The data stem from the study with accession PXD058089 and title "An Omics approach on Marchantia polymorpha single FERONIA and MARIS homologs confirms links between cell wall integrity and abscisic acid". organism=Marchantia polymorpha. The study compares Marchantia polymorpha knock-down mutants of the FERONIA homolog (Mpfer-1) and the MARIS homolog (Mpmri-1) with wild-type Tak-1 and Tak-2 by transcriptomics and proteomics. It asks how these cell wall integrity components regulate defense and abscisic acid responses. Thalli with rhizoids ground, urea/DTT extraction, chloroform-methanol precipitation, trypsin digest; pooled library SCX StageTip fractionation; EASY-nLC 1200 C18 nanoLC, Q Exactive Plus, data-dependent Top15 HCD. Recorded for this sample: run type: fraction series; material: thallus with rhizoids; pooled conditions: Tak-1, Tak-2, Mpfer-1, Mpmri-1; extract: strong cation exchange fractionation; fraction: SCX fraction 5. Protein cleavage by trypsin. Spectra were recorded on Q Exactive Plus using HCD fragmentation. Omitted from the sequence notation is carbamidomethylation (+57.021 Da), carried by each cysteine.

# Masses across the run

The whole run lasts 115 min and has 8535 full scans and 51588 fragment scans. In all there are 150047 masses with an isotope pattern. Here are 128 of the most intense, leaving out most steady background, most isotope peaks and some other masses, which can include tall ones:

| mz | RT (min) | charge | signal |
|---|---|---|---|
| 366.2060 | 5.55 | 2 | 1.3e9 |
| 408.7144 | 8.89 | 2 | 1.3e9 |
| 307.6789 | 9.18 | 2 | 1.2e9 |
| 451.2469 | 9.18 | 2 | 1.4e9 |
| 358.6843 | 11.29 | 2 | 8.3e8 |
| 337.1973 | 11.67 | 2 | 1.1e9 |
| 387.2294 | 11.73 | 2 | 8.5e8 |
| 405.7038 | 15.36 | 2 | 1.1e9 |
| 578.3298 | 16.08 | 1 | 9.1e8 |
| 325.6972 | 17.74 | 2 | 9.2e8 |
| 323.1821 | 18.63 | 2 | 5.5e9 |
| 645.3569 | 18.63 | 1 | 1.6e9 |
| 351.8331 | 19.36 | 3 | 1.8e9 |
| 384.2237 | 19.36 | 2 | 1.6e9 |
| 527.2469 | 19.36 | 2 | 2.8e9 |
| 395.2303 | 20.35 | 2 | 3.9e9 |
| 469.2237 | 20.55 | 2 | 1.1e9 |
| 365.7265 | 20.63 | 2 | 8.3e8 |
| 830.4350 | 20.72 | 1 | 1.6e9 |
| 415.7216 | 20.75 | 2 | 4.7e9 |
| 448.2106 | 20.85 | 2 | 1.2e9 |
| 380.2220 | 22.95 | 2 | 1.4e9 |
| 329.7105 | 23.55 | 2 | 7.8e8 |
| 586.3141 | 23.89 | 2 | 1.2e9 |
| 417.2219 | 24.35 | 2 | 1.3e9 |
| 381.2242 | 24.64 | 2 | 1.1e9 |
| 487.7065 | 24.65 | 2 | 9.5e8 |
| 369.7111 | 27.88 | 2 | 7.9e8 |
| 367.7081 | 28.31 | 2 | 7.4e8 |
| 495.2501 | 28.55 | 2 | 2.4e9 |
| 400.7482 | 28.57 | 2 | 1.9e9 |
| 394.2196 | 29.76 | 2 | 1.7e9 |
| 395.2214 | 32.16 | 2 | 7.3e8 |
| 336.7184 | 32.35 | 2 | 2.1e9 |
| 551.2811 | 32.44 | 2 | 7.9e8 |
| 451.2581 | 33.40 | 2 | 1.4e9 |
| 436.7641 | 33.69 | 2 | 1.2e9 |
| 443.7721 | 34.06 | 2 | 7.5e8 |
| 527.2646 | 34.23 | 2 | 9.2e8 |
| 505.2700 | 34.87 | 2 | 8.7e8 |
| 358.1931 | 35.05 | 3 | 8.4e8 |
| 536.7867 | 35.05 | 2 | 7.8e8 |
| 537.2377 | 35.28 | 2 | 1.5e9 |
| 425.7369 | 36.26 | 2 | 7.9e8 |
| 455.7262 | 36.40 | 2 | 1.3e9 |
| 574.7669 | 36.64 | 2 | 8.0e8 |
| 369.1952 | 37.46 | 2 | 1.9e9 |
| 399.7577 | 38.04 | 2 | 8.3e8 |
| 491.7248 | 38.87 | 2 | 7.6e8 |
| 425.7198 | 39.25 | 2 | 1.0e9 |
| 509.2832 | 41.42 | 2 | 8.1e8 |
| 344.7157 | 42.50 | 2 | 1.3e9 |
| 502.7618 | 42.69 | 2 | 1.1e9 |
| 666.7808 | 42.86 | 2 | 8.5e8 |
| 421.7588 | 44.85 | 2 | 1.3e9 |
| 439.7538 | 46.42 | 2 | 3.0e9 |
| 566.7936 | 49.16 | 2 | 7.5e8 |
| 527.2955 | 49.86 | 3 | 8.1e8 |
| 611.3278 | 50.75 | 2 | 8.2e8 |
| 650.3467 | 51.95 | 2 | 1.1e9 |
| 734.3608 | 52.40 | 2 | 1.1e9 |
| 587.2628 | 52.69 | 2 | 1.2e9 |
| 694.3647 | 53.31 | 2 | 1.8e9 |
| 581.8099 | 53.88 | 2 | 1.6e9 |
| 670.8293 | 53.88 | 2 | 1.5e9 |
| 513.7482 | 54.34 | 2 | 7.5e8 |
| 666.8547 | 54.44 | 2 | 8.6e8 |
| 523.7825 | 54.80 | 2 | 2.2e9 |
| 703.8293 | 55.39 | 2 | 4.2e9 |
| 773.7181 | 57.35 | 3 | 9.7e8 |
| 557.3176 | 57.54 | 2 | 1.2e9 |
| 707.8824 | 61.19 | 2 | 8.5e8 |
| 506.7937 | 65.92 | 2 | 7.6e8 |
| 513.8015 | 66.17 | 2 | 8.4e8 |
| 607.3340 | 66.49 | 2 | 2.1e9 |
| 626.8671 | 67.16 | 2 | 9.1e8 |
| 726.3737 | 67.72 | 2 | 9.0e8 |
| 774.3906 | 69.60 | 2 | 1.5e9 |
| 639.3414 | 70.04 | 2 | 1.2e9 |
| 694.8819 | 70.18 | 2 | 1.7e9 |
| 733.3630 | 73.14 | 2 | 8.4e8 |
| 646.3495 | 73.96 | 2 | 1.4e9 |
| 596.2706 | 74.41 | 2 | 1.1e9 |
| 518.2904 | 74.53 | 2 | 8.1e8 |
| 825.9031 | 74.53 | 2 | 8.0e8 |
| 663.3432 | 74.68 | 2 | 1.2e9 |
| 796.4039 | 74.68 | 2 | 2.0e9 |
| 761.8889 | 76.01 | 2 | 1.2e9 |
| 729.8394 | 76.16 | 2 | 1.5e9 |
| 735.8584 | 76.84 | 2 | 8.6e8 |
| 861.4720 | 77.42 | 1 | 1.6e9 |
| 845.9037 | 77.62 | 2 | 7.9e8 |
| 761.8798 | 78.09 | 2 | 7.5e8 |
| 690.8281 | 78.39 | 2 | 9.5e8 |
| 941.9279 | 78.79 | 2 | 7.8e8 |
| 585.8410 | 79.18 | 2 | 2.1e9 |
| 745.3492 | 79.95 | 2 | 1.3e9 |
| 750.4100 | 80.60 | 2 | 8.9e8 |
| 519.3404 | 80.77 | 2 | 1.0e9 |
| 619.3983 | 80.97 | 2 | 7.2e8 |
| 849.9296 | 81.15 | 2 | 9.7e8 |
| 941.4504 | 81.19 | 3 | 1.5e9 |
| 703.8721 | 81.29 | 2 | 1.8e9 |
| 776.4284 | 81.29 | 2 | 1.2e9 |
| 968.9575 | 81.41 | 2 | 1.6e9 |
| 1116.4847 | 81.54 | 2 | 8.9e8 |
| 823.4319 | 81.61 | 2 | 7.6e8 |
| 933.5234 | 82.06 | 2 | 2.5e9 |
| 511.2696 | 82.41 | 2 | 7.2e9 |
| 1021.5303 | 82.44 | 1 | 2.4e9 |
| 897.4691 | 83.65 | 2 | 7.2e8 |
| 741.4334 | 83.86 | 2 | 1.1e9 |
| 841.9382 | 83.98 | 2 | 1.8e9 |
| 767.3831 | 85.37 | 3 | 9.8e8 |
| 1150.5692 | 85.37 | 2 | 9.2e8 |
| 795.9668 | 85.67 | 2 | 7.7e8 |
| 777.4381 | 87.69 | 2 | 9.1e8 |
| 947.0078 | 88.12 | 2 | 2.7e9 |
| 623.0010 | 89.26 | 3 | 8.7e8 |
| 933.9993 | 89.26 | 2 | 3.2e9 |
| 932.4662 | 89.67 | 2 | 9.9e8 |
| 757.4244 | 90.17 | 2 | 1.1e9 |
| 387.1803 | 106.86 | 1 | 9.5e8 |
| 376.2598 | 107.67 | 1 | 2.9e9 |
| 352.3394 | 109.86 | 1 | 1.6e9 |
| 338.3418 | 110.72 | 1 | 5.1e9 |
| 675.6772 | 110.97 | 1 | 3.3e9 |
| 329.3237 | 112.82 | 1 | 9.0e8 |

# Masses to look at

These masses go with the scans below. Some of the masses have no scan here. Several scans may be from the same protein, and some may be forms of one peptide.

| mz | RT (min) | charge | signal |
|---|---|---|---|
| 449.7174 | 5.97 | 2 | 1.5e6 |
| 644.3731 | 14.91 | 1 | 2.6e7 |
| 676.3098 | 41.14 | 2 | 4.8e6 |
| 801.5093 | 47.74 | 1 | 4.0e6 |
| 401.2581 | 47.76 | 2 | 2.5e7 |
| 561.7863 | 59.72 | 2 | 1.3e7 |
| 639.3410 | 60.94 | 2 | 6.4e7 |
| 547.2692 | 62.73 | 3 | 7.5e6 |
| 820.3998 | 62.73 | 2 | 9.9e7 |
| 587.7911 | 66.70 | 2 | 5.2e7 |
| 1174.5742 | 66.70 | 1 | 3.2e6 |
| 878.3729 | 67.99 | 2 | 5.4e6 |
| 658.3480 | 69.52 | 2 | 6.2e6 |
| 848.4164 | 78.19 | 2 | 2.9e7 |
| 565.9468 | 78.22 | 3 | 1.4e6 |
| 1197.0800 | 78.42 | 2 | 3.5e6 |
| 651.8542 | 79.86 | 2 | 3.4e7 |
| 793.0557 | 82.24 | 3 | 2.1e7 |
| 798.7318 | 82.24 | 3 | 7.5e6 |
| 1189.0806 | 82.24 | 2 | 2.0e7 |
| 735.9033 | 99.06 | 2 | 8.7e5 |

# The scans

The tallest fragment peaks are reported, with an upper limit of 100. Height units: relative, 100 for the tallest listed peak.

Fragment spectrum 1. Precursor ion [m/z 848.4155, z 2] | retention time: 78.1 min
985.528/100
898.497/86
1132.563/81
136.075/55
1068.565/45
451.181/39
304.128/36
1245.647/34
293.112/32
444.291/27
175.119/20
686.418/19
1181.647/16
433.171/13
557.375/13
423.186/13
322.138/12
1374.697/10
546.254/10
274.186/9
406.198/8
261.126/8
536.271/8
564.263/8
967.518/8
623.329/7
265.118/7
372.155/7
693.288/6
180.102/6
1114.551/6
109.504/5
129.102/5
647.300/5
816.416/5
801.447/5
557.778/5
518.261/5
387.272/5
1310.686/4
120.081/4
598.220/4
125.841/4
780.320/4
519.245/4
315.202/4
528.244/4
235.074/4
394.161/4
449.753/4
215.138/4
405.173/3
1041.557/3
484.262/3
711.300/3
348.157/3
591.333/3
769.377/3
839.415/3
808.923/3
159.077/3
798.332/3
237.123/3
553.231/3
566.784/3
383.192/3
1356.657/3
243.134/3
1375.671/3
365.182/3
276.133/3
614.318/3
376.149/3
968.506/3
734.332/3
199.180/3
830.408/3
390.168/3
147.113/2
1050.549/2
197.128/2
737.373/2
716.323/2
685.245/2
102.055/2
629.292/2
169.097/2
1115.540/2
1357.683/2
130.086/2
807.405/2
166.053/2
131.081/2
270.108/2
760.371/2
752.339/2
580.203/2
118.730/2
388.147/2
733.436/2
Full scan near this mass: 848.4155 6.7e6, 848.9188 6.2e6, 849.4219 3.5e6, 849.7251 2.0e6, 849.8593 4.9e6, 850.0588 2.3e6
Interpreted peaks:
y1: 175.119
y2: 274.186
y3: 387.272
y4: 444.291
y5: 557.375
y6: 686.418
y7: 801.447
y8: 898.497
y8++: 449.753
y9: 985.528
y10: 1132.563
y10++: 566.784
y11: 1245.647
y11++: 623.329
y12: 1374.697
y13++: 769.377
b2: 159.077
b3: 322.138
b4: 451.181
b5: 564.263
b6: 711.300
b7: 798.332
y9-H2O: 967.518
y9-NH3: 968.506
y9-H2O++: 484.262
y10-CH4SO: 1068.565
y10-H2O: 1114.551
y10-NH3: 1115.540
y10-H2O++: 557.778
y11-CH4SO: 1181.647
y11-CH4SO++: 591.333
y11-H2O++: 614.318
y12-CH4SO: 1310.686
y13-H2O++: 760.371
b3-H2O: 304.128
b4-H2O: 433.171
b5-H2O: 546.254
b6-CH4SO: 647.300
b6-H2O: 693.288
b7-CH4SO: 734.332
b7-H2O: 780.320
a2: 131.081
a4: 423.186
a5: 536.271
prec-CH4SO++: 816.416
prec-H2O++: 839.415
int. EI-CO: 215.138
int. M[+15.9949]S: 235.074
int. TY-CO: 237.123
int. EI: 243.134
int. IM[+15.9949]: 261.126
int. TY: 265.118
int. YE: 293.112
int. IM[+15.9949]S: 348.157
int. EIM[+15.9949]-H2O: 372.155
int. TYE-H2O: 376.149
int. EIM[+15.9949]: 390.168
int. TYE: 394.161
int. YEI: 406.198
int. YEIM[+15.9949]: 553.231
Imm-E: 102.055
Imm-Y: 136.075
Assignment: GTYEIM[+15.9949]SPDEIGLVR (0.99)
Source protein: 2-isopropylmalate synthase (AXG93_1200s1730, A0A176WL07)

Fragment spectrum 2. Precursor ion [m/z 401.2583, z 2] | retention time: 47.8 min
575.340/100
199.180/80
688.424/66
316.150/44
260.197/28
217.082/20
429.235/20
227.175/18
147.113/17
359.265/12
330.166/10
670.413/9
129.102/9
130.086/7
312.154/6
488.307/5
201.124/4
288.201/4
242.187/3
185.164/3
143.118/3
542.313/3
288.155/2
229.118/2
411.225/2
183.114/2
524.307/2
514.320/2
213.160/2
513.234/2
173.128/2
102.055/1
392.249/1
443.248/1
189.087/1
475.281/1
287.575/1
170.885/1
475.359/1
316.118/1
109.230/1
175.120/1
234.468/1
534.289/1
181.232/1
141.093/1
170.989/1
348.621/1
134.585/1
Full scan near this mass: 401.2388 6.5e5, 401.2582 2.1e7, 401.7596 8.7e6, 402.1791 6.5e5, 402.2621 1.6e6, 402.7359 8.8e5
Interpreted peaks:
y1: 147.113
y2: 260.197
y3: 359.265
y4: 488.307
y5: 575.340
y6: 688.424
b2: 227.175
b4: 443.248
b5: 542.313
y1-H2O: 129.102
y1-NH3: 130.086
y2-H2O: 242.187
y6-H2O: 670.413
b5-H2O: 524.307
a2: 199.180
a5: 514.320
prec-H2O++: 392.249
int. LS-CO: 173.128
int. LS-H2O: 183.114
int. VI-CO: 185.164
int. SE-CO: 189.087
int. LS: 201.124
int. VI: 213.160
int. SE: 217.082
int. EV: 229.118
int. LSE-H2O: 312.154
int. SEV: 316.150
int. LSE: 330.166
int. LSEV: 429.235
Imm-E: 102.055
Assignment: ILSEVIK (0.95)
Source protein: 2-isopropylmalate synthase (AXG93_1200s1730, A0A176WL07)

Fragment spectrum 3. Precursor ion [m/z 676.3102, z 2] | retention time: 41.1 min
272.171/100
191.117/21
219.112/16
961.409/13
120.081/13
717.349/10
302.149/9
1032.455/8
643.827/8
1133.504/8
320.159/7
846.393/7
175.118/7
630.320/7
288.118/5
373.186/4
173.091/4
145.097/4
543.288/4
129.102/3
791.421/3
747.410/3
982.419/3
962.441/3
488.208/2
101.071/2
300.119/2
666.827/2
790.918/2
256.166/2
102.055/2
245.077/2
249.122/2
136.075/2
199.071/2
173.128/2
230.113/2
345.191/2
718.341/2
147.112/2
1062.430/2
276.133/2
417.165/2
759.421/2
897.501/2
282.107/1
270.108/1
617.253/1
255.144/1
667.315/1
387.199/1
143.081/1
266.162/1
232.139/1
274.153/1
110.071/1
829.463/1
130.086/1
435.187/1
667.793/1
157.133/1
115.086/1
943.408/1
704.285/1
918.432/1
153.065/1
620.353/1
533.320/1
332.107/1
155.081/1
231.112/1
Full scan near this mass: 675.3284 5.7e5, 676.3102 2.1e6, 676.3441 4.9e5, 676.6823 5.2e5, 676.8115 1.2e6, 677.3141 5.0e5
Interpreted peaks:
y1: 175.118
y2: 272.171
y3: 387.199
y5: 543.288
y6: 630.320
y7: 717.349
y8: 846.393
y10: 1032.455
y11: 1133.504
b2: 219.112
b3: 320.159
y2-NH3: 255.144
y9-H2O: 943.408
b3-H2O: 302.149
b4-H2O: 373.186
b5-H2O: 488.208
b6-H2O: 617.253
b7-H2O: 704.285
b11-H2O: 1062.430
a2: 191.117
prec-NH3++: 667.793
int. TA-CO: 145.097
int. TA-H2O: 155.081
int. TA: 173.091
int. FT-H2O: 231.112
int. DE: 245.077
int. FT: 249.122
int. TAD-H2O: 270.108
int. TAD: 288.118
int. DES: 332.107
int. FTAD: 435.187
Imm-E: 102.055
Imm-F: 120.081
Assignment: AFTADESSGVDPR (0.99)
Source protein: isoamylase (Mp_3g08480, A0AAF6AYP2)

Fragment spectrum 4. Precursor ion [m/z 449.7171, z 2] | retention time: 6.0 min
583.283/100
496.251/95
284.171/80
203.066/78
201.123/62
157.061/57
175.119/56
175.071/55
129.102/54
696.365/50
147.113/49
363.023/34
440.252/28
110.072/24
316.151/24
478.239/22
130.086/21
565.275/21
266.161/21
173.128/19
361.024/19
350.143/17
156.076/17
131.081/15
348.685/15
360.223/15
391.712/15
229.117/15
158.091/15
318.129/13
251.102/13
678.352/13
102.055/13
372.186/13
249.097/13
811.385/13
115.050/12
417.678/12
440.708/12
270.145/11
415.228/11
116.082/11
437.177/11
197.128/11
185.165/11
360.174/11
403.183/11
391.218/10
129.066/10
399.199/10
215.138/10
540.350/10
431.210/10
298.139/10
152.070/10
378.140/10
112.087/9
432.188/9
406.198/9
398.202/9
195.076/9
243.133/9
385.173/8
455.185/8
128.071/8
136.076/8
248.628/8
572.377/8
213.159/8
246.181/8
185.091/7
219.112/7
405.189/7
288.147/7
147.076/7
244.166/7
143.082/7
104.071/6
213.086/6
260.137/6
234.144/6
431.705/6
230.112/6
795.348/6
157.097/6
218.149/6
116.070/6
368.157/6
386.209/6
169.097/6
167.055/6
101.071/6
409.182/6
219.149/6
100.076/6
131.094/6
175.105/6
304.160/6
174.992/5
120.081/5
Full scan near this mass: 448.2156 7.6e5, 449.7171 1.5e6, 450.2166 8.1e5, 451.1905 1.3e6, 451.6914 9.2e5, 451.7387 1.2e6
Interpreted peaks:
y1: 147.113
y2: 284.171
y3: 399.199
y4: 496.251
y4++: 248.628
y5: 583.283
y6: 696.365
y6++: 348.685
y7: 811.385
y7++: 406.198
b2: 203.066
b3: 316.151
b4: 403.183
y1-H2O: 129.102
y1-NH3: 130.086
y2-H2O: 266.161
y4-H2O: 478.239
y5-H2O: 565.275
y6-H2O: 678.352
b3-H2O: 298.139
b4-H2O: 385.173
a2: 175.071
prec-H2O++: 440.708
int. SP-CO: 157.097
int. LS-CO: 173.128
int. SP: 185.091
int. LS: 201.123
int. PD: 213.086
int. DL: 229.117
int. PDH: 350.143
int. SPDH: 437.177
Imm-H: 110.072
Assignment: SDLSPDHK (0.99)
Source protein: Uncharacterized protein (AXG93_3986s1180, A0A176VRV0)

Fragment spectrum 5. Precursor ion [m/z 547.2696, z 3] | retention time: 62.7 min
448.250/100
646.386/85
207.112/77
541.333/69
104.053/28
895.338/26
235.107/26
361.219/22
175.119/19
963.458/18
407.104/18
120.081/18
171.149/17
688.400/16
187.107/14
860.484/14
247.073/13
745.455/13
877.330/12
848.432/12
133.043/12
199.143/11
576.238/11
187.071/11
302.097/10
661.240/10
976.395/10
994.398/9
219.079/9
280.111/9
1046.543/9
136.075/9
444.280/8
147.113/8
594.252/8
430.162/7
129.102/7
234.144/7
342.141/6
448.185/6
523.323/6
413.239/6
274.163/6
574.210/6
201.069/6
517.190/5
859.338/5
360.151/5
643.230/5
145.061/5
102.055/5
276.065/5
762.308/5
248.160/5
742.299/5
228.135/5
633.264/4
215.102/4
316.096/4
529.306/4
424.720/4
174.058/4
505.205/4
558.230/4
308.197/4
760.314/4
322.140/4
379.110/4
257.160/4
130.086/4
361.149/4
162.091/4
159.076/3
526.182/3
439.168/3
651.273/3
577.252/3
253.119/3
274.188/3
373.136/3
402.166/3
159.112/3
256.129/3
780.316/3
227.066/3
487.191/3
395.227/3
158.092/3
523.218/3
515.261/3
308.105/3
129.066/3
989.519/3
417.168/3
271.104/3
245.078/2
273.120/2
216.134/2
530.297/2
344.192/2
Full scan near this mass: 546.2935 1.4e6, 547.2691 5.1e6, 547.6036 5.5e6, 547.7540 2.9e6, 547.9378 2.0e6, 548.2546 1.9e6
Interpreted peaks:
y1: 175.119
y2: 274.188
y3: 361.219
y4: 448.250
y5++: 274.163
y6: 646.386
y7: 745.455
y8: 860.484
y9: 989.519
y10: 1046.543
b2: 235.107
b3: 322.140
b6: 523.218
b7: 594.252
b8: 651.273
b9: 780.316
b10: 895.338
b11: 994.398
y1-NH3: 158.092
y2-NH3: 257.160
y3-NH3: 344.192
y5-H2O: 529.306
y5-NH3: 530.297
y10-NH3++: 515.261
b4-H2O: 361.149
b5-H2O: 448.185
b6-H2O: 505.205
b7-H2O: 576.238
b8-H2O: 633.264
b9-H2O: 762.308
b10-H2O: 877.330
b11-H2O: 976.395
a2: 207.112
int. GA: 129.066
int. SG: 145.061
int. GE-CO: 159.076
int. VS-CO: 159.112
int. VV-CO: 171.149
int. GE: 187.071
int. VS: 187.107
int. VV: 199.143
int. DV: 215.102
int. ED-H2O: 227.066
int. ED: 245.078
int. GSGA: 273.120
int. GED: 302.097
int. AGED: 373.136
int. DVVV: 413.239
Imm-E: 102.055
Imm-F: 120.081
Assignment: SFSGSGAGEDVVVSSVR (0.99)
Source protein: 2-isopropylmalate synthase (AXG93_1200s1730, A0A176WL07)
Looks chimeric with: MDCFPPLSK (2+), giving y1 147.113, y2 234.144, b2 247.073, b3 407.104, y4 444.280, y5 541.333, y6 688.400, y7 848.432, y8 963.458

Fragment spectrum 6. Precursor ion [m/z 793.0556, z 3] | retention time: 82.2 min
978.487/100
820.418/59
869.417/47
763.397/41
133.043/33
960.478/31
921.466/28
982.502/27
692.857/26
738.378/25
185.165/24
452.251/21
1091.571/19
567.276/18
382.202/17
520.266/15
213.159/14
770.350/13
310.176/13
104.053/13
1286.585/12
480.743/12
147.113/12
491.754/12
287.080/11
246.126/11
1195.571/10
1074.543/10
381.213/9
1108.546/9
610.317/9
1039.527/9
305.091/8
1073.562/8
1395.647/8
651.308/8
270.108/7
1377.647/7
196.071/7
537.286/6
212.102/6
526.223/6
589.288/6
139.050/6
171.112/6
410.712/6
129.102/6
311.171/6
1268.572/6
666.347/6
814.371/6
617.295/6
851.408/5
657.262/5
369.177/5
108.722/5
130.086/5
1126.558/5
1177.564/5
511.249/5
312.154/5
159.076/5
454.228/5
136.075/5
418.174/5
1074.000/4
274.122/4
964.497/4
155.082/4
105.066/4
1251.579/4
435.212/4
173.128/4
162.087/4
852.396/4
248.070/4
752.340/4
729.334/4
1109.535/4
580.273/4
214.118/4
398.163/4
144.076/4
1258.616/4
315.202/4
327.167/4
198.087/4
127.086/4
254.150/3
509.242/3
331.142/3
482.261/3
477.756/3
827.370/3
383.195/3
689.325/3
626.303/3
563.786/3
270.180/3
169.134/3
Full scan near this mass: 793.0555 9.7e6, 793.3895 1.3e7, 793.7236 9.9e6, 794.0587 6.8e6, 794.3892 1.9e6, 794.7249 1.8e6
Interpreted peaks:
y1: 147.113
y2: 310.176
y3: 381.213
y4: 452.251
y5: 567.276
y6: 666.347
y7: 763.397
y7++: 382.202
y8: 820.418
y8++: 410.712
y9: 921.466
y10: 978.487
y11: 1091.571
y12++: 626.303
y14: 1395.647
b2: 213.159
b3: 270.180
b5: 482.261
b7: 610.317
b8: 738.378
b9: 869.417
b10: 982.502
b11: 1039.527
b12: 1126.558
b13: 1286.585
y1-H2O: 129.102
y1-NH3: 130.086
y10-H2O: 960.478
y10-H2O++: 480.743
y11-H2O: 1073.562
y11-NH3: 1074.543
y11-H2O++: 537.286
y12-H2O++: 617.295
y14-H2O: 1377.647
y14-H2O++: 689.325
y22-H2O++: 1074.000
b9-H2O: 851.408
b9-NH3: 852.396
b10-H2O: 964.497
b12-H2O: 1108.546
b12-NH3: 1109.535
b13-H2O: 1268.572
a2: 185.165
int. GP-CO: 127.086
int. GP: 155.082
int. GT: 159.076
int. IG: 171.112
int. CI-CO: 246.126
int. SC: 248.070
int. VGP: 254.150
int. GPD: 270.108
int. CI: 274.122
int. GSC-H2O: 287.080
int. GSC: 305.091
int. PVD: 312.154
int. AQM: 331.142
int. VGPD: 369.177
int. PVDA: 383.195
int. IGSC: 418.174
int. PVDAA: 454.228
Imm-M: 104.053
Imm-C(cam): 133.043
Imm-Y: 136.075
Assignment: LVGPDGAQMIGSCIGTGPVDAAYK (0.99)
Source protein: 2-isopropylmalate synthase (AXG93_1200s1730, A0A176WL07)

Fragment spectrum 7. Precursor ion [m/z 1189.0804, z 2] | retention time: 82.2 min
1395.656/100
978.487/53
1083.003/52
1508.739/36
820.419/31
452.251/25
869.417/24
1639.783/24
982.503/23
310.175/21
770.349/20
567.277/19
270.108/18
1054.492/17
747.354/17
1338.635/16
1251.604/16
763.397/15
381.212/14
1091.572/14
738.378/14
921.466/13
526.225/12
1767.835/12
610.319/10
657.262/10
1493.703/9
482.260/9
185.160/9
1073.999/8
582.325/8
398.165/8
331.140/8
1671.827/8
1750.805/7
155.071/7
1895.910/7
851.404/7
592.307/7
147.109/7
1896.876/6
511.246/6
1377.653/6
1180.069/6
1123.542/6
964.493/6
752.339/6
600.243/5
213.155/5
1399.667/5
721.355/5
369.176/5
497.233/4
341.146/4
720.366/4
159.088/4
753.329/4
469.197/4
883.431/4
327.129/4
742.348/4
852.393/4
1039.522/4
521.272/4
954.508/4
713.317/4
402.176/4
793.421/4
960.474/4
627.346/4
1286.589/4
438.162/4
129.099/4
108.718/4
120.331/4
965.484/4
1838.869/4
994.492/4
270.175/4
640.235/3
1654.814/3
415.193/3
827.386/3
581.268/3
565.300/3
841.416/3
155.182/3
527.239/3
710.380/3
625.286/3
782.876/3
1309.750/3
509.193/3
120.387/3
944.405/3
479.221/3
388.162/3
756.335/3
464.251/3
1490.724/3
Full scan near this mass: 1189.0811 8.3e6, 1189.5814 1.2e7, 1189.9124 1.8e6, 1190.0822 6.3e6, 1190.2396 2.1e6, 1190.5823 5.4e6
The same neutral mass as scan 6, in a different charge state and at about the same time. The peaks in common include scan 6's y4, y5, y7, y8, y9, y10, y11 and y14.
Interpreted peaks:
y2: 310.175
y3: 381.212
y4: 452.251
y5: 567.277
y7: 763.397
y8: 820.419
y9: 921.466
y10: 978.487
y11: 1091.572
y12: 1251.604
y13: 1338.635
y14: 1395.656
y15: 1508.739
y16: 1639.783
y17: 1767.835
y18: 1838.869
y19: 1895.910
y21++: 1054.492
y22++: 1083.003
b5: 482.260
b7: 610.319
b8: 738.378
b9: 869.417
b10: 982.503
b11: 1039.522
b13: 1286.589
b14: 1399.667
y10-H2O: 960.474
y14-H2O: 1377.653
y15-H2O: 1490.724
y17-NH3: 1750.805
y22-H2O++: 1073.999
y23-H2O++: 1123.542
b5-H2O: 464.251
b6-H2O: 521.272
b7-H2O: 592.307
b8-H2O: 720.366
b8-NH3: 721.355
b9-H2O: 851.404
b9-NH3: 852.393
b10-H2O: 964.493
a7: 582.325
a8: 710.380
a10: 954.508
prec-H2O++: 1180.069
int. GPD: 270.108
int. GPDG: 327.129
int. PDGA: 341.146
int. VGPD: 369.176
int. GAQM: 388.162
int. PDGAQM: 600.243
Assignment: LVGPDGAQMIGSCIGTGPVDAAYK (0.99)
Source protein: 2-isopropylmalate synthase (AXG93_1200s1730, A0A176WL07)

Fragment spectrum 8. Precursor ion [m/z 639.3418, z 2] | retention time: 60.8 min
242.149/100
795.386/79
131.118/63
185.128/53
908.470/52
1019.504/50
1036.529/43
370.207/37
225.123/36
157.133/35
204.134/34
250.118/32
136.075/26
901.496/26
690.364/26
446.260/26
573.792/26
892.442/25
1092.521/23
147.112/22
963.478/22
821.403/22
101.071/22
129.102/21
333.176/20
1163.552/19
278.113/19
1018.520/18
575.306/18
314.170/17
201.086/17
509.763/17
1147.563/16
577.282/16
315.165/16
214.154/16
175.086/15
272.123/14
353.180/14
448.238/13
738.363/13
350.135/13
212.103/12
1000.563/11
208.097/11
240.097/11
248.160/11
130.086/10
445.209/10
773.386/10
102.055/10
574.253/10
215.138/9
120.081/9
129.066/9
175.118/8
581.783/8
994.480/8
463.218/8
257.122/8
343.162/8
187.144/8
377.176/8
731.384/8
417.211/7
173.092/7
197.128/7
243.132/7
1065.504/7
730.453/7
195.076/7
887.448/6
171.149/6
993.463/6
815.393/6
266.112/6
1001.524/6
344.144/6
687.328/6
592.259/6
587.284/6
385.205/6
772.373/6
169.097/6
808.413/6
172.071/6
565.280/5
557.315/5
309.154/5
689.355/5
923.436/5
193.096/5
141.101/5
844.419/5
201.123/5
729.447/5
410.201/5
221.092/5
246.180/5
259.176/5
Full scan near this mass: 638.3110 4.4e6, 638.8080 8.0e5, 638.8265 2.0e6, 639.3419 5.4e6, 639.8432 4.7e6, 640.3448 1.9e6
Interpreted peaks:
y1: 147.112
y2: 204.134
y3: 333.176
y4: 446.260
y5: 575.306
y6: 738.363
y7: 795.386
y8: 908.470
y9: 1036.529
b2: 242.149
b3: 370.207
y1-H2O: 129.102
y1-NH3: 130.086
y3-H2O: 315.165
y9-H2O: 1018.520
y9-NH3: 1019.504
y9-H2O++: 509.763
y10-NH3: 1147.563
y10-H2O++: 573.792
b2-NH3: 225.123
b3-NH3: 353.180
b7-NH3: 815.393
a2: 214.154
int. GY-CO: 193.096
int. EL-CO: 215.138
int. GY: 221.092
int. EL: 243.132
int. QQ: 257.122
int. GYE: 350.135
int. LGYE: 463.218
Imm-Q: 101.071
Imm-E: 102.055
Imm-Y: 136.075
Assignment: LQQLGYELEGK (0.99)
Source protein: 2-isopropylmalate synthase (AXG93_1200s1730, A0A176WL07)

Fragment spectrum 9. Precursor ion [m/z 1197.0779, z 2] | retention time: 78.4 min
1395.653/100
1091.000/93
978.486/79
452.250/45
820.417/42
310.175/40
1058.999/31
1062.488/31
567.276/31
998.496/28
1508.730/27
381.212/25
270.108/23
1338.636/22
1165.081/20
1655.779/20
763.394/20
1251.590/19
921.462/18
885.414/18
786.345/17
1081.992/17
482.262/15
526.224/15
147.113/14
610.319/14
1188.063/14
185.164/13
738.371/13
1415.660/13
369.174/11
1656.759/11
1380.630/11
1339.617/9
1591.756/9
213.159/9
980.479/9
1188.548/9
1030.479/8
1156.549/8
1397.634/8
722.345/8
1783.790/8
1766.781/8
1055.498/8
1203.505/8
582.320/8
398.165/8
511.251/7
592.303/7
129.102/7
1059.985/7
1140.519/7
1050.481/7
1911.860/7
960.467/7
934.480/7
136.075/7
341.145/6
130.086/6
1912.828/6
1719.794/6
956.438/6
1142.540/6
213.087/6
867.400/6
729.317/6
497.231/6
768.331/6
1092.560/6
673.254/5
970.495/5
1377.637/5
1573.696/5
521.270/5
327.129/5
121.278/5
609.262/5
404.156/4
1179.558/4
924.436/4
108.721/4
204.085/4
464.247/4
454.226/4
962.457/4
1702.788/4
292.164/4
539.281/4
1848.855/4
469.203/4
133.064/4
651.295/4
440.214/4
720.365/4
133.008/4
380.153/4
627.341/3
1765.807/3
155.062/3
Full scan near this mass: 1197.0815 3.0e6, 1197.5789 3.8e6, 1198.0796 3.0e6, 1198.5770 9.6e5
Relative to scan 7, this peptide measures about 15.99 Da heavier. Recurring here: scan 7's y7, y8, y9, y10, y12, y13, y14 and y15. Shifted by that mass, divided by the ion's charge: that scan's b9 to 885.414, b10 to 998.496, b14 to 1415.660, y16 to 1655.779, y21++ to 1062.488.
Interpreted peaks:
y1: 147.113
y2: 310.175
y3: 381.212
y4: 452.250
y5: 567.276
y7: 763.394
y8: 820.417
y9: 921.462
y10: 978.486
y12: 1251.590
y13: 1338.636
y14: 1395.653
y15: 1508.730
y16: 1655.779
y19: 1911.860
y19++: 956.438
y21++: 1062.488
y22++: 1091.000
y23++: 1140.519
b2: 213.159
b5: 482.262
b6: 539.281
b7: 610.319
b8: 738.371
b9: 885.414
b10: 998.496
b12: 1142.540
b14: 1415.660
y1-H2O: 129.102
y1-NH3: 130.086
y2-H2O: 292.164
y10-H2O: 960.467
y14-H2O: 1377.637
y17-H2O: 1765.807
y17-NH3: 1766.781
y22-CH4SO++: 1058.999
y22-H2O++: 1081.992
b5-H2O: 464.247
b6-H2O: 521.270
b7-H2O: 592.303
b8-H2O: 720.365
b9-H2O: 867.400
b10-H2O: 980.479
b14-H2O: 1397.634
a2: 185.164
a7: 582.320
a10: 970.495
prec-CH4SO++: 1165.081
prec-H2O++: 1188.063
prec-NH3++: 1188.548
int. PD: 213.087
int. GPD: 270.108
int. GPDG: 327.129
int. PDGA: 341.145
int. VGPD: 369.174
int. GAQM[+15.9949]: 404.156
int. PVDAA: 454.226
int. PDGAQ: 469.203
Imm-Y: 136.075
Assignment: LVGPDGAQM[+15.9949]IGSCIGTGPVDAAYK (0.99)
Source protein: 2-isopropylmalate synthase (AXG93_1200s1730, A0A176WL07)

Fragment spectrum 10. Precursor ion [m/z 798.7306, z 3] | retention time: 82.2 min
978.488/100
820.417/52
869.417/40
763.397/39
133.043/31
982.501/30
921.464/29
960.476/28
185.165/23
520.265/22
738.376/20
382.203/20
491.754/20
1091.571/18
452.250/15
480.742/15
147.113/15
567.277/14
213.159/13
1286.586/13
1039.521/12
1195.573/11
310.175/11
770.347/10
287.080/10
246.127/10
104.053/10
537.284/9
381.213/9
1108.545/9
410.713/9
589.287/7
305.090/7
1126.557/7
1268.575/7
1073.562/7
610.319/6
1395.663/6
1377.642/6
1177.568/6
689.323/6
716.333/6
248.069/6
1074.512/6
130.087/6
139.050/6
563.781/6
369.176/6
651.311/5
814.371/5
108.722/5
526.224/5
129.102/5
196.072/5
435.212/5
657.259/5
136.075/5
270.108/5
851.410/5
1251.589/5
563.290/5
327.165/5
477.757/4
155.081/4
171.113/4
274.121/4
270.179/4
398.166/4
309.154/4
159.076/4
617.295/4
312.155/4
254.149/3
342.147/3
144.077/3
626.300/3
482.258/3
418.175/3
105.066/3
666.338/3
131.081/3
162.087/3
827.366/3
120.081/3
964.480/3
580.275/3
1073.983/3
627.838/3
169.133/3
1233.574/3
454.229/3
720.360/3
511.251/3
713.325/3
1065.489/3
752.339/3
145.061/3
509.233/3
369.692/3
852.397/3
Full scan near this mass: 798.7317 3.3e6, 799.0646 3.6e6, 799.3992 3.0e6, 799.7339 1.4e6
Interpreted peaks:
y1: 147.113
y2: 310.175
y3: 381.213
y4: 452.250
y5: 567.277
y6: 666.338
y7: 763.397
y7++: 382.203
y8: 820.417
y8++: 410.713
y9: 921.464
y10: 978.488
y11: 1091.571
y12++: 626.300
y14: 1395.663
b2: 213.159
b3: 270.179
b5: 482.258
b7: 610.319
b8: 738.376
y1-H2O: 129.102
y1-NH3: 130.087
y10-H2O: 960.476
y10-H2O++: 480.742
y11-H2O: 1073.562
y11-H2O++: 537.284
y12-H2O++: 617.295
y14-H2O: 1377.642
y14-H2O++: 689.323
b8-H2O: 720.360
a2: 185.165
int. GT-CO: 131.081
int. GS: 145.061
int. GP: 155.081
int. GT: 159.076
int. IG: 171.113
int. CI-CO: 246.127
int. SC: 248.069
int. VGP: 254.149
int. GPD: 270.108
int. CI: 274.121
int. GSC-H2O: 287.080
int. GSC: 305.090
int. PVD: 312.155
int. VGPD: 369.176
int. IGSC: 418.175
int. PVDAA: 454.229
Imm-M: 104.053
Imm-C(cam): 133.043
Imm-Y: 136.075
Assignment: LVGPDGAQM[+15.9949]IGSCIGTGPVDAAYK via the M+1 peak (0.90)
Source protein: 2-isopropylmalate synthase (AXG93_1200s1730, A0A176WL07)

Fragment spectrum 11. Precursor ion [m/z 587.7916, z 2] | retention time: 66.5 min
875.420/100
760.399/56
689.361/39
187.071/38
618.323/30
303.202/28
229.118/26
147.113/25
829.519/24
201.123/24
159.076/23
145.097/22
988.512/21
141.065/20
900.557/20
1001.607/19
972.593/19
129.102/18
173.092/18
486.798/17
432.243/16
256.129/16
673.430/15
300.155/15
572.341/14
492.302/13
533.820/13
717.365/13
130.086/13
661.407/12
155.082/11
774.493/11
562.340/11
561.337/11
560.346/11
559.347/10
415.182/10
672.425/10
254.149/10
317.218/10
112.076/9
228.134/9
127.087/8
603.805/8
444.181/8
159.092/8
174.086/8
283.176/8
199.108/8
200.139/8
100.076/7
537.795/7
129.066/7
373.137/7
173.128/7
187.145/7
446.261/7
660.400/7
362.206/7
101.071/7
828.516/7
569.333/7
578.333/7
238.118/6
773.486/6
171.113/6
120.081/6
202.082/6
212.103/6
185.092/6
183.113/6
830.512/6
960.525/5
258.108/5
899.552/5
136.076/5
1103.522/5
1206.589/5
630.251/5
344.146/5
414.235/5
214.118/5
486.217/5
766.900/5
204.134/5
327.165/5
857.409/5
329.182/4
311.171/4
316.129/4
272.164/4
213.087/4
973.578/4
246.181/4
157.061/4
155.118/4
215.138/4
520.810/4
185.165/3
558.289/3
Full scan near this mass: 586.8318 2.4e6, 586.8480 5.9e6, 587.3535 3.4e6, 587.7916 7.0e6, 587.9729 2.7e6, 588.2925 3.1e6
Interpreted peaks:
y1: 147.113
y2: 246.181
y3: 303.202
y4: 432.243
y5: 618.323
y6: 689.361
y7: 760.399
y8: 875.420
y9: 988.512
b2: 187.071
b3: 300.155
b4: 415.182
b5: 486.217
y1-H2O: 129.102
y1-NH3: 130.086
y4-H2O: 414.235
y8-H2O: 857.409
a2: 159.076
int. DAA: 258.108
int. DID: 344.146
Imm-W: 159.092
Assignment: ADIDAAWEGVK (0.99)
Source protein: 2-isopropylmalate synthase (AXG93_1200s1730, A0A176WL07)

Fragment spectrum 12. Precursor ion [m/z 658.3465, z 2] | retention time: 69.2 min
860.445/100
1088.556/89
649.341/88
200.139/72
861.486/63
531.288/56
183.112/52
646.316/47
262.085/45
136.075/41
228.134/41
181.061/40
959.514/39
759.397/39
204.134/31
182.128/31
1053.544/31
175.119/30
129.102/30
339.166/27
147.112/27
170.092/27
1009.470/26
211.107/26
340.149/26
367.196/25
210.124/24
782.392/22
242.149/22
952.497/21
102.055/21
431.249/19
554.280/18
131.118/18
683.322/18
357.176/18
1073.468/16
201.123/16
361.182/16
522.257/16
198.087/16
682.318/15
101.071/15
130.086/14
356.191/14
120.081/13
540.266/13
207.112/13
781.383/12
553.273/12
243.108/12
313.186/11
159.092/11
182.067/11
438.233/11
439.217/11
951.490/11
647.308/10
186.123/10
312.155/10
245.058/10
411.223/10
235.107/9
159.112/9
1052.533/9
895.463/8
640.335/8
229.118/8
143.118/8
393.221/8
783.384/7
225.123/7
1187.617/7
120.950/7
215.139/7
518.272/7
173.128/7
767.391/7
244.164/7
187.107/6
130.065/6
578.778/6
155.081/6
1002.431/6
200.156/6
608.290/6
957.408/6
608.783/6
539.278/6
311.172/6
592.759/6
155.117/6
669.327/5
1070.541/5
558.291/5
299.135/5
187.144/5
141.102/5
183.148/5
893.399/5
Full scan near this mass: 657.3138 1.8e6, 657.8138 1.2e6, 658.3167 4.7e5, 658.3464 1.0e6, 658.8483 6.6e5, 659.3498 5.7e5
Interpreted peaks:
y1: 175.119
y3: 361.182
y5: 531.288
y6: 646.316
y7: 759.397
y8: 860.445
y9: 959.514
y10: 1088.556
y11: 1187.617
b2: 228.134
b3: 357.176
y10-H2O: 1070.541
b2-H2O: 210.124
b2-NH3: 211.107
b3-H2O: 339.166
b3-NH3: 340.149
b4-H2O: 438.233
b4-NH3: 439.217
b5-H2O: 539.278
b5-NH3: 540.266
b7-H2O: 767.391
a1: 101.071
a2: 200.139
prec-H2O++: 649.341
int. VT-CO: 173.128
int. VT-H2O: 183.112
int. TI-CO: 187.144
int. VT: 201.123
int. TI: 215.139
int. VE: 229.118
Imm-E: 102.055
Assignment: QVEVTIN[+0.9840]GIGER (0.99)
Source protein: 2-isopropylmalate synthase (AXG93_1200s1730, A0A176WL07)

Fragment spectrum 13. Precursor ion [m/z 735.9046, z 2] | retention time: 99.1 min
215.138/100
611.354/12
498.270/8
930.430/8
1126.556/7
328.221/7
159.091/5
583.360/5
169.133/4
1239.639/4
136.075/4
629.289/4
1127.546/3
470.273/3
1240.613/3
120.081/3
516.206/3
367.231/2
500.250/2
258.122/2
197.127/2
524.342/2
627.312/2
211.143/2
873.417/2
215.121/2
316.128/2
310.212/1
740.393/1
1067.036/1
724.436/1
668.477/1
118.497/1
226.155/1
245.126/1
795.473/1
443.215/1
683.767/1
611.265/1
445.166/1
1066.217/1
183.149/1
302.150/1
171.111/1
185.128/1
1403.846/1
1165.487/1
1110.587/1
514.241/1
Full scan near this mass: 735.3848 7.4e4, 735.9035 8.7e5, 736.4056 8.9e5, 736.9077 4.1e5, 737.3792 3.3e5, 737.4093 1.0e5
Interpreted peaks: none
Assignment: no confident match

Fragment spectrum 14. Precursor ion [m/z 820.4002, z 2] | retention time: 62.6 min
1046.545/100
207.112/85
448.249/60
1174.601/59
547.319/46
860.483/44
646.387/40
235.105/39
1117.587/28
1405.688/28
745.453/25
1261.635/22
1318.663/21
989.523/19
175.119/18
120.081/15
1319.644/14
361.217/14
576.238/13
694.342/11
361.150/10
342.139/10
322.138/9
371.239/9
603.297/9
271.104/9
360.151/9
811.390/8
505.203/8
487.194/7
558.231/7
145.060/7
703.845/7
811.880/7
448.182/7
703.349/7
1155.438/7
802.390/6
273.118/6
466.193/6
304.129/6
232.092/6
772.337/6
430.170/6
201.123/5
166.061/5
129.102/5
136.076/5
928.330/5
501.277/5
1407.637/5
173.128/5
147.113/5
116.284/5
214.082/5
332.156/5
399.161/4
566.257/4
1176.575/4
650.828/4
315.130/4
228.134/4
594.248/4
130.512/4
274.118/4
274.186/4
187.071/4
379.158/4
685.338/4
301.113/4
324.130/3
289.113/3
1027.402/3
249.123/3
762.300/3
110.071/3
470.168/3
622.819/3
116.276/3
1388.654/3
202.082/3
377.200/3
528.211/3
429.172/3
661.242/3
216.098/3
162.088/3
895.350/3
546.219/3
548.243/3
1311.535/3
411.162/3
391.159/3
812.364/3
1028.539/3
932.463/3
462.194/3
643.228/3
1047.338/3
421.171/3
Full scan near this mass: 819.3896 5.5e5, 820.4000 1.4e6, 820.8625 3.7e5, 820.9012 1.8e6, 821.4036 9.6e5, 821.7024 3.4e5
The same neutral mass as scan 5, in a different charge state and at about the same time. The peaks in common include that scan's y2, y3, y4, y6, y7, y8, y9 and y10.
Interpreted peaks:
y1: 175.119
y2: 274.186
y3: 361.217
y4: 448.249
y5: 547.319
y6: 646.387
y7: 745.453
y8: 860.483
y9: 989.523
y10: 1046.545
y11: 1117.587
y12: 1174.601
y13: 1261.635
y14: 1318.663
y15: 1405.688
y15++: 703.349
b2: 235.105
b3: 322.138
b4: 379.158
b5: 466.193
b7: 594.248
b10: 895.350
y10-H2O: 1028.539
y14-H2O++: 650.828
y15-NH3: 1388.654
y15-H2O++: 694.342
b3-H2O: 304.129
b4-H2O: 361.150
b5-H2O: 448.182
b6-H2O: 505.203
b7-H2O: 576.238
b9-H2O: 762.300
a2: 207.112
a7: 566.257
prec-H2O++: 811.390
prec-NH3++: 811.880
int. SG: 145.060
int. GE: 187.071
int. GSG: 202.082
int. SGS-H2O: 214.082
int. SGA: 216.098
int. SGS: 232.092
int. GSGA: 273.118
int. SGSG: 289.113
int. GAGE: 315.130
Imm-F: 120.081
y15++ iso1: 703.845
Assignment: SFSGSGAGEDVVVSSVR (0.99)
Source protein: 2-isopropylmalate synthase (AXG93_1200s1730, A0A176WL07)

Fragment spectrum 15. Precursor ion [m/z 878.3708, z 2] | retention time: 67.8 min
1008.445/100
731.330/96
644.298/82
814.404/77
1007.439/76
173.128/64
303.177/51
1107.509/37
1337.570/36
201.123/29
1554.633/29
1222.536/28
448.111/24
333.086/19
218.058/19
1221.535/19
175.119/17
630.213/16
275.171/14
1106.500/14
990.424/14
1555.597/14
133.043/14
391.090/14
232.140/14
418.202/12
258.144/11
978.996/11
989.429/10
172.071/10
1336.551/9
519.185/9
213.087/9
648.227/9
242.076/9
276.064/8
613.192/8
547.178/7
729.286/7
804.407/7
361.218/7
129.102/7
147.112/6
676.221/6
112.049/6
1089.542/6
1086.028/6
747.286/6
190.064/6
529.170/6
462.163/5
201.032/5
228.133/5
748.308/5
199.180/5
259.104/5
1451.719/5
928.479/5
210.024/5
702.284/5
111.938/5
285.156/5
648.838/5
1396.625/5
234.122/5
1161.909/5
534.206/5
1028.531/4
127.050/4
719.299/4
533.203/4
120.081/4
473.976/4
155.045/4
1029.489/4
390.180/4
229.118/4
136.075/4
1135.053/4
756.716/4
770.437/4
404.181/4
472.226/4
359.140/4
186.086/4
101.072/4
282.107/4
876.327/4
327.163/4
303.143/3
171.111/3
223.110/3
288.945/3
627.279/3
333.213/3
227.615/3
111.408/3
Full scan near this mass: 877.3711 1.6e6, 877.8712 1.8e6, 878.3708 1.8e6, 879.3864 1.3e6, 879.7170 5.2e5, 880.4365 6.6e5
Interpreted peaks:
y1: 175.119
y2: 232.140
y3: 303.177
y4: 418.202
y6: 644.298
y7: 731.330
y9: 1007.439
y10: 1106.500
y11: 1221.535
b2: 201.123
b3: 258.144
b5: 533.203
b6: 648.227
y9-H2O: 989.429
b6-H2O: 630.213
b7-H2O: 729.286
a2: 173.128
int. LG: 171.111
int. GC-CO: 190.064
int. GC: 218.058
int. VE: 229.118
int. CD: 276.064
int. GCD: 333.086
int. CDD: 391.090
int. GCDD: 448.111
Imm-F: 120.081
Imm-C(cam): 133.043
b5 iso1: 534.206
y9-H2O iso1: 990.424
y9 iso1: 1008.445
y10 iso1: 1107.509
y11 iso1: 1222.536
Assignment: SLGCDDVEFSPEDAGR via the M+2 peak (0.99)
Source protein: 2-isopropylmalate synthase (AXG93_1200s1730, A0A176WL07)

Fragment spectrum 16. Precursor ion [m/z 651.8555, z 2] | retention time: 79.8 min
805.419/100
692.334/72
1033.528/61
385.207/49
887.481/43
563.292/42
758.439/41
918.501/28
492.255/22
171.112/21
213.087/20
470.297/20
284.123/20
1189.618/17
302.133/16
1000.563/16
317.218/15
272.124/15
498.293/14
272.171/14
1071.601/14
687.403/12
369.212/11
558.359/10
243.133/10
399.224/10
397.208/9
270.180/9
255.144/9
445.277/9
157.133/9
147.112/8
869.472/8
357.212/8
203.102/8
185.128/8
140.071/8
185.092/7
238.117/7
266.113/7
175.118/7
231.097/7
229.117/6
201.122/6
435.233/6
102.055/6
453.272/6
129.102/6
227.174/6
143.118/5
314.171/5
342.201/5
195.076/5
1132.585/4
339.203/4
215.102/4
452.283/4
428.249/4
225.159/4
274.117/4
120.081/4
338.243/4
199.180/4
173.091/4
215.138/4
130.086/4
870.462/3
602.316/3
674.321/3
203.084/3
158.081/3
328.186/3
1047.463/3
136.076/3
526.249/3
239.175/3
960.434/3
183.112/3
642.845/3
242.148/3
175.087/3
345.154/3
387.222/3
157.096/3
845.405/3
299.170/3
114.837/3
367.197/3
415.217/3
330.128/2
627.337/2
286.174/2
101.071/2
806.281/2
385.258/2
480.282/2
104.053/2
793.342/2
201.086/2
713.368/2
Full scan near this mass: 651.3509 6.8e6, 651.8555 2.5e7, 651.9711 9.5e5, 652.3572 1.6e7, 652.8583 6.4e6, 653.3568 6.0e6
Interpreted peaks:
y1: 175.118
y2: 272.171
y3: 435.233
y4: 492.255
y5: 563.292
y6: 692.334
y7: 805.419
y8: 918.501
y9: 1033.528
y11: 1189.618
b2: 171.112
b3: 270.180
b4: 385.207
b5: 498.293
y2-NH3: 255.144
y6-H2O: 674.321
b4-H2O: 367.197
b5-H2O: 480.282
a2: 143.118
a4: 357.212
a5: 470.297
prec-H2O++: 642.845
int. GV-CO: 129.102
int. GV: 157.096
int. EA-CO: 173.091
int. II-CO: 199.180
int. EA: 201.086
int. DI-CO: 201.122
int. VD: 215.102
int. IE-CO: 215.138
int. II: 227.174
int. DI: 229.117
int. IE: 243.133
int. GVD: 272.124
int. IEA: 314.171
int. VDI: 328.186
int. DII: 342.201
Imm-E: 102.055
Imm-Y: 136.076
Assignment: LGVDIIEAGYPR (0.99)
Source protein: 2-isopropylmalate synthase (AXG93_1200s1730, A0A176WL07)

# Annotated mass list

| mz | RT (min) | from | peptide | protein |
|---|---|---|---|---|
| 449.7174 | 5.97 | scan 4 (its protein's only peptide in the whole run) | SDLSPDHK | Uncharacterized protein (A0A176VRV0) (rests on one peptide) |
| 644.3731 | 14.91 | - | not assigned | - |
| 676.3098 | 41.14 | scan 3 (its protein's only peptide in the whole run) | AFTADESSGVDPR | isoamylase (A0AAF6AYP2) (rests on one peptide) |
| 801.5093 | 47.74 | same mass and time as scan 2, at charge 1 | ILSEVIK | 2-isopropylmalate synthase (A0A176WL07) |
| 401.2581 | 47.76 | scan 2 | ILSEVIK | 2-isopropylmalate synthase (A0A176WL07) |
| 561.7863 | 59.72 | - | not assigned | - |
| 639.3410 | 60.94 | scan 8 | LQQLGYELEGK | 2-isopropylmalate synthase (A0A176WL07) |
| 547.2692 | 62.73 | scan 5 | SFSGSGAGEDVVVSSVR | 2-isopropylmalate synthase (A0A176WL07) |
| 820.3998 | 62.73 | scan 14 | SFSGSGAGEDVVVSSVR | 2-isopropylmalate synthase (A0A176WL07) |
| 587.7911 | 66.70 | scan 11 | ADIDAAWEGVK | 2-isopropylmalate synthase (A0A176WL07) |
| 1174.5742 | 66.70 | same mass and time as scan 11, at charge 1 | ADIDAAWEGVK | 2-isopropylmalate synthase (A0A176WL07) |
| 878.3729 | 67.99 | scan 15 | SLGCDDVEFSPEDAGR via the M+2 peak | 2-isopropylmalate synthase (A0A176WL07) |
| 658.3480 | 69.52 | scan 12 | QVEVTIN[+0.9840]GIGER | 2-isopropylmalate synthase (A0A176WL07) |
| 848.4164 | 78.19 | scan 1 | GTYEIM[+15.9949]SPDEIGLVR | 2-isopropylmalate synthase (A0A176WL07) |
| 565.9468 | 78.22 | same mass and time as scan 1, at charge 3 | GTYEIM[+15.9949]SPDEIGLVR | 2-isopropylmalate synthase (A0A176WL07) |
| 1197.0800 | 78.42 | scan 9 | LVGPDGAQM[+15.9949]IGSCIGTGPVDAAYK | 2-isopropylmalate synthase (A0A176WL07) |
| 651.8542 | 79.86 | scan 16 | LGVDIIEAGYPR | 2-isopropylmalate synthase (A0A176WL07) |
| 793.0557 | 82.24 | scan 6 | LVGPDGAQMIGSCIGTGPVDAAYK | 2-isopropylmalate synthase (A0A176WL07) |
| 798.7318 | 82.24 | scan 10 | LVGPDGAQM[+15.9949]IGSCIGTGPVDAAYK via the M+1 peak | 2-isopropylmalate synthase (A0A176WL07) |
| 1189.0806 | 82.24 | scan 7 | LVGPDGAQMIGSCIGTGPVDAAYK | 2-isopropylmalate synthase (A0A176WL07) |
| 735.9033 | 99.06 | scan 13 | not assigned | - |

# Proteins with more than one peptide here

- Scans 1, 2, 5, 6, 7, 8, 9, 10, 11, 12, 14, 15 and 16: 9 peptides of 2-isopropylmalate synthase (AXG93_1200s1730, A0A176WL07). These scans cover residues 132-143, 181-191, 233-248, 257-263, 327-338, 414-428, 449-459, 519-542 and 596-612 of its 643 residues.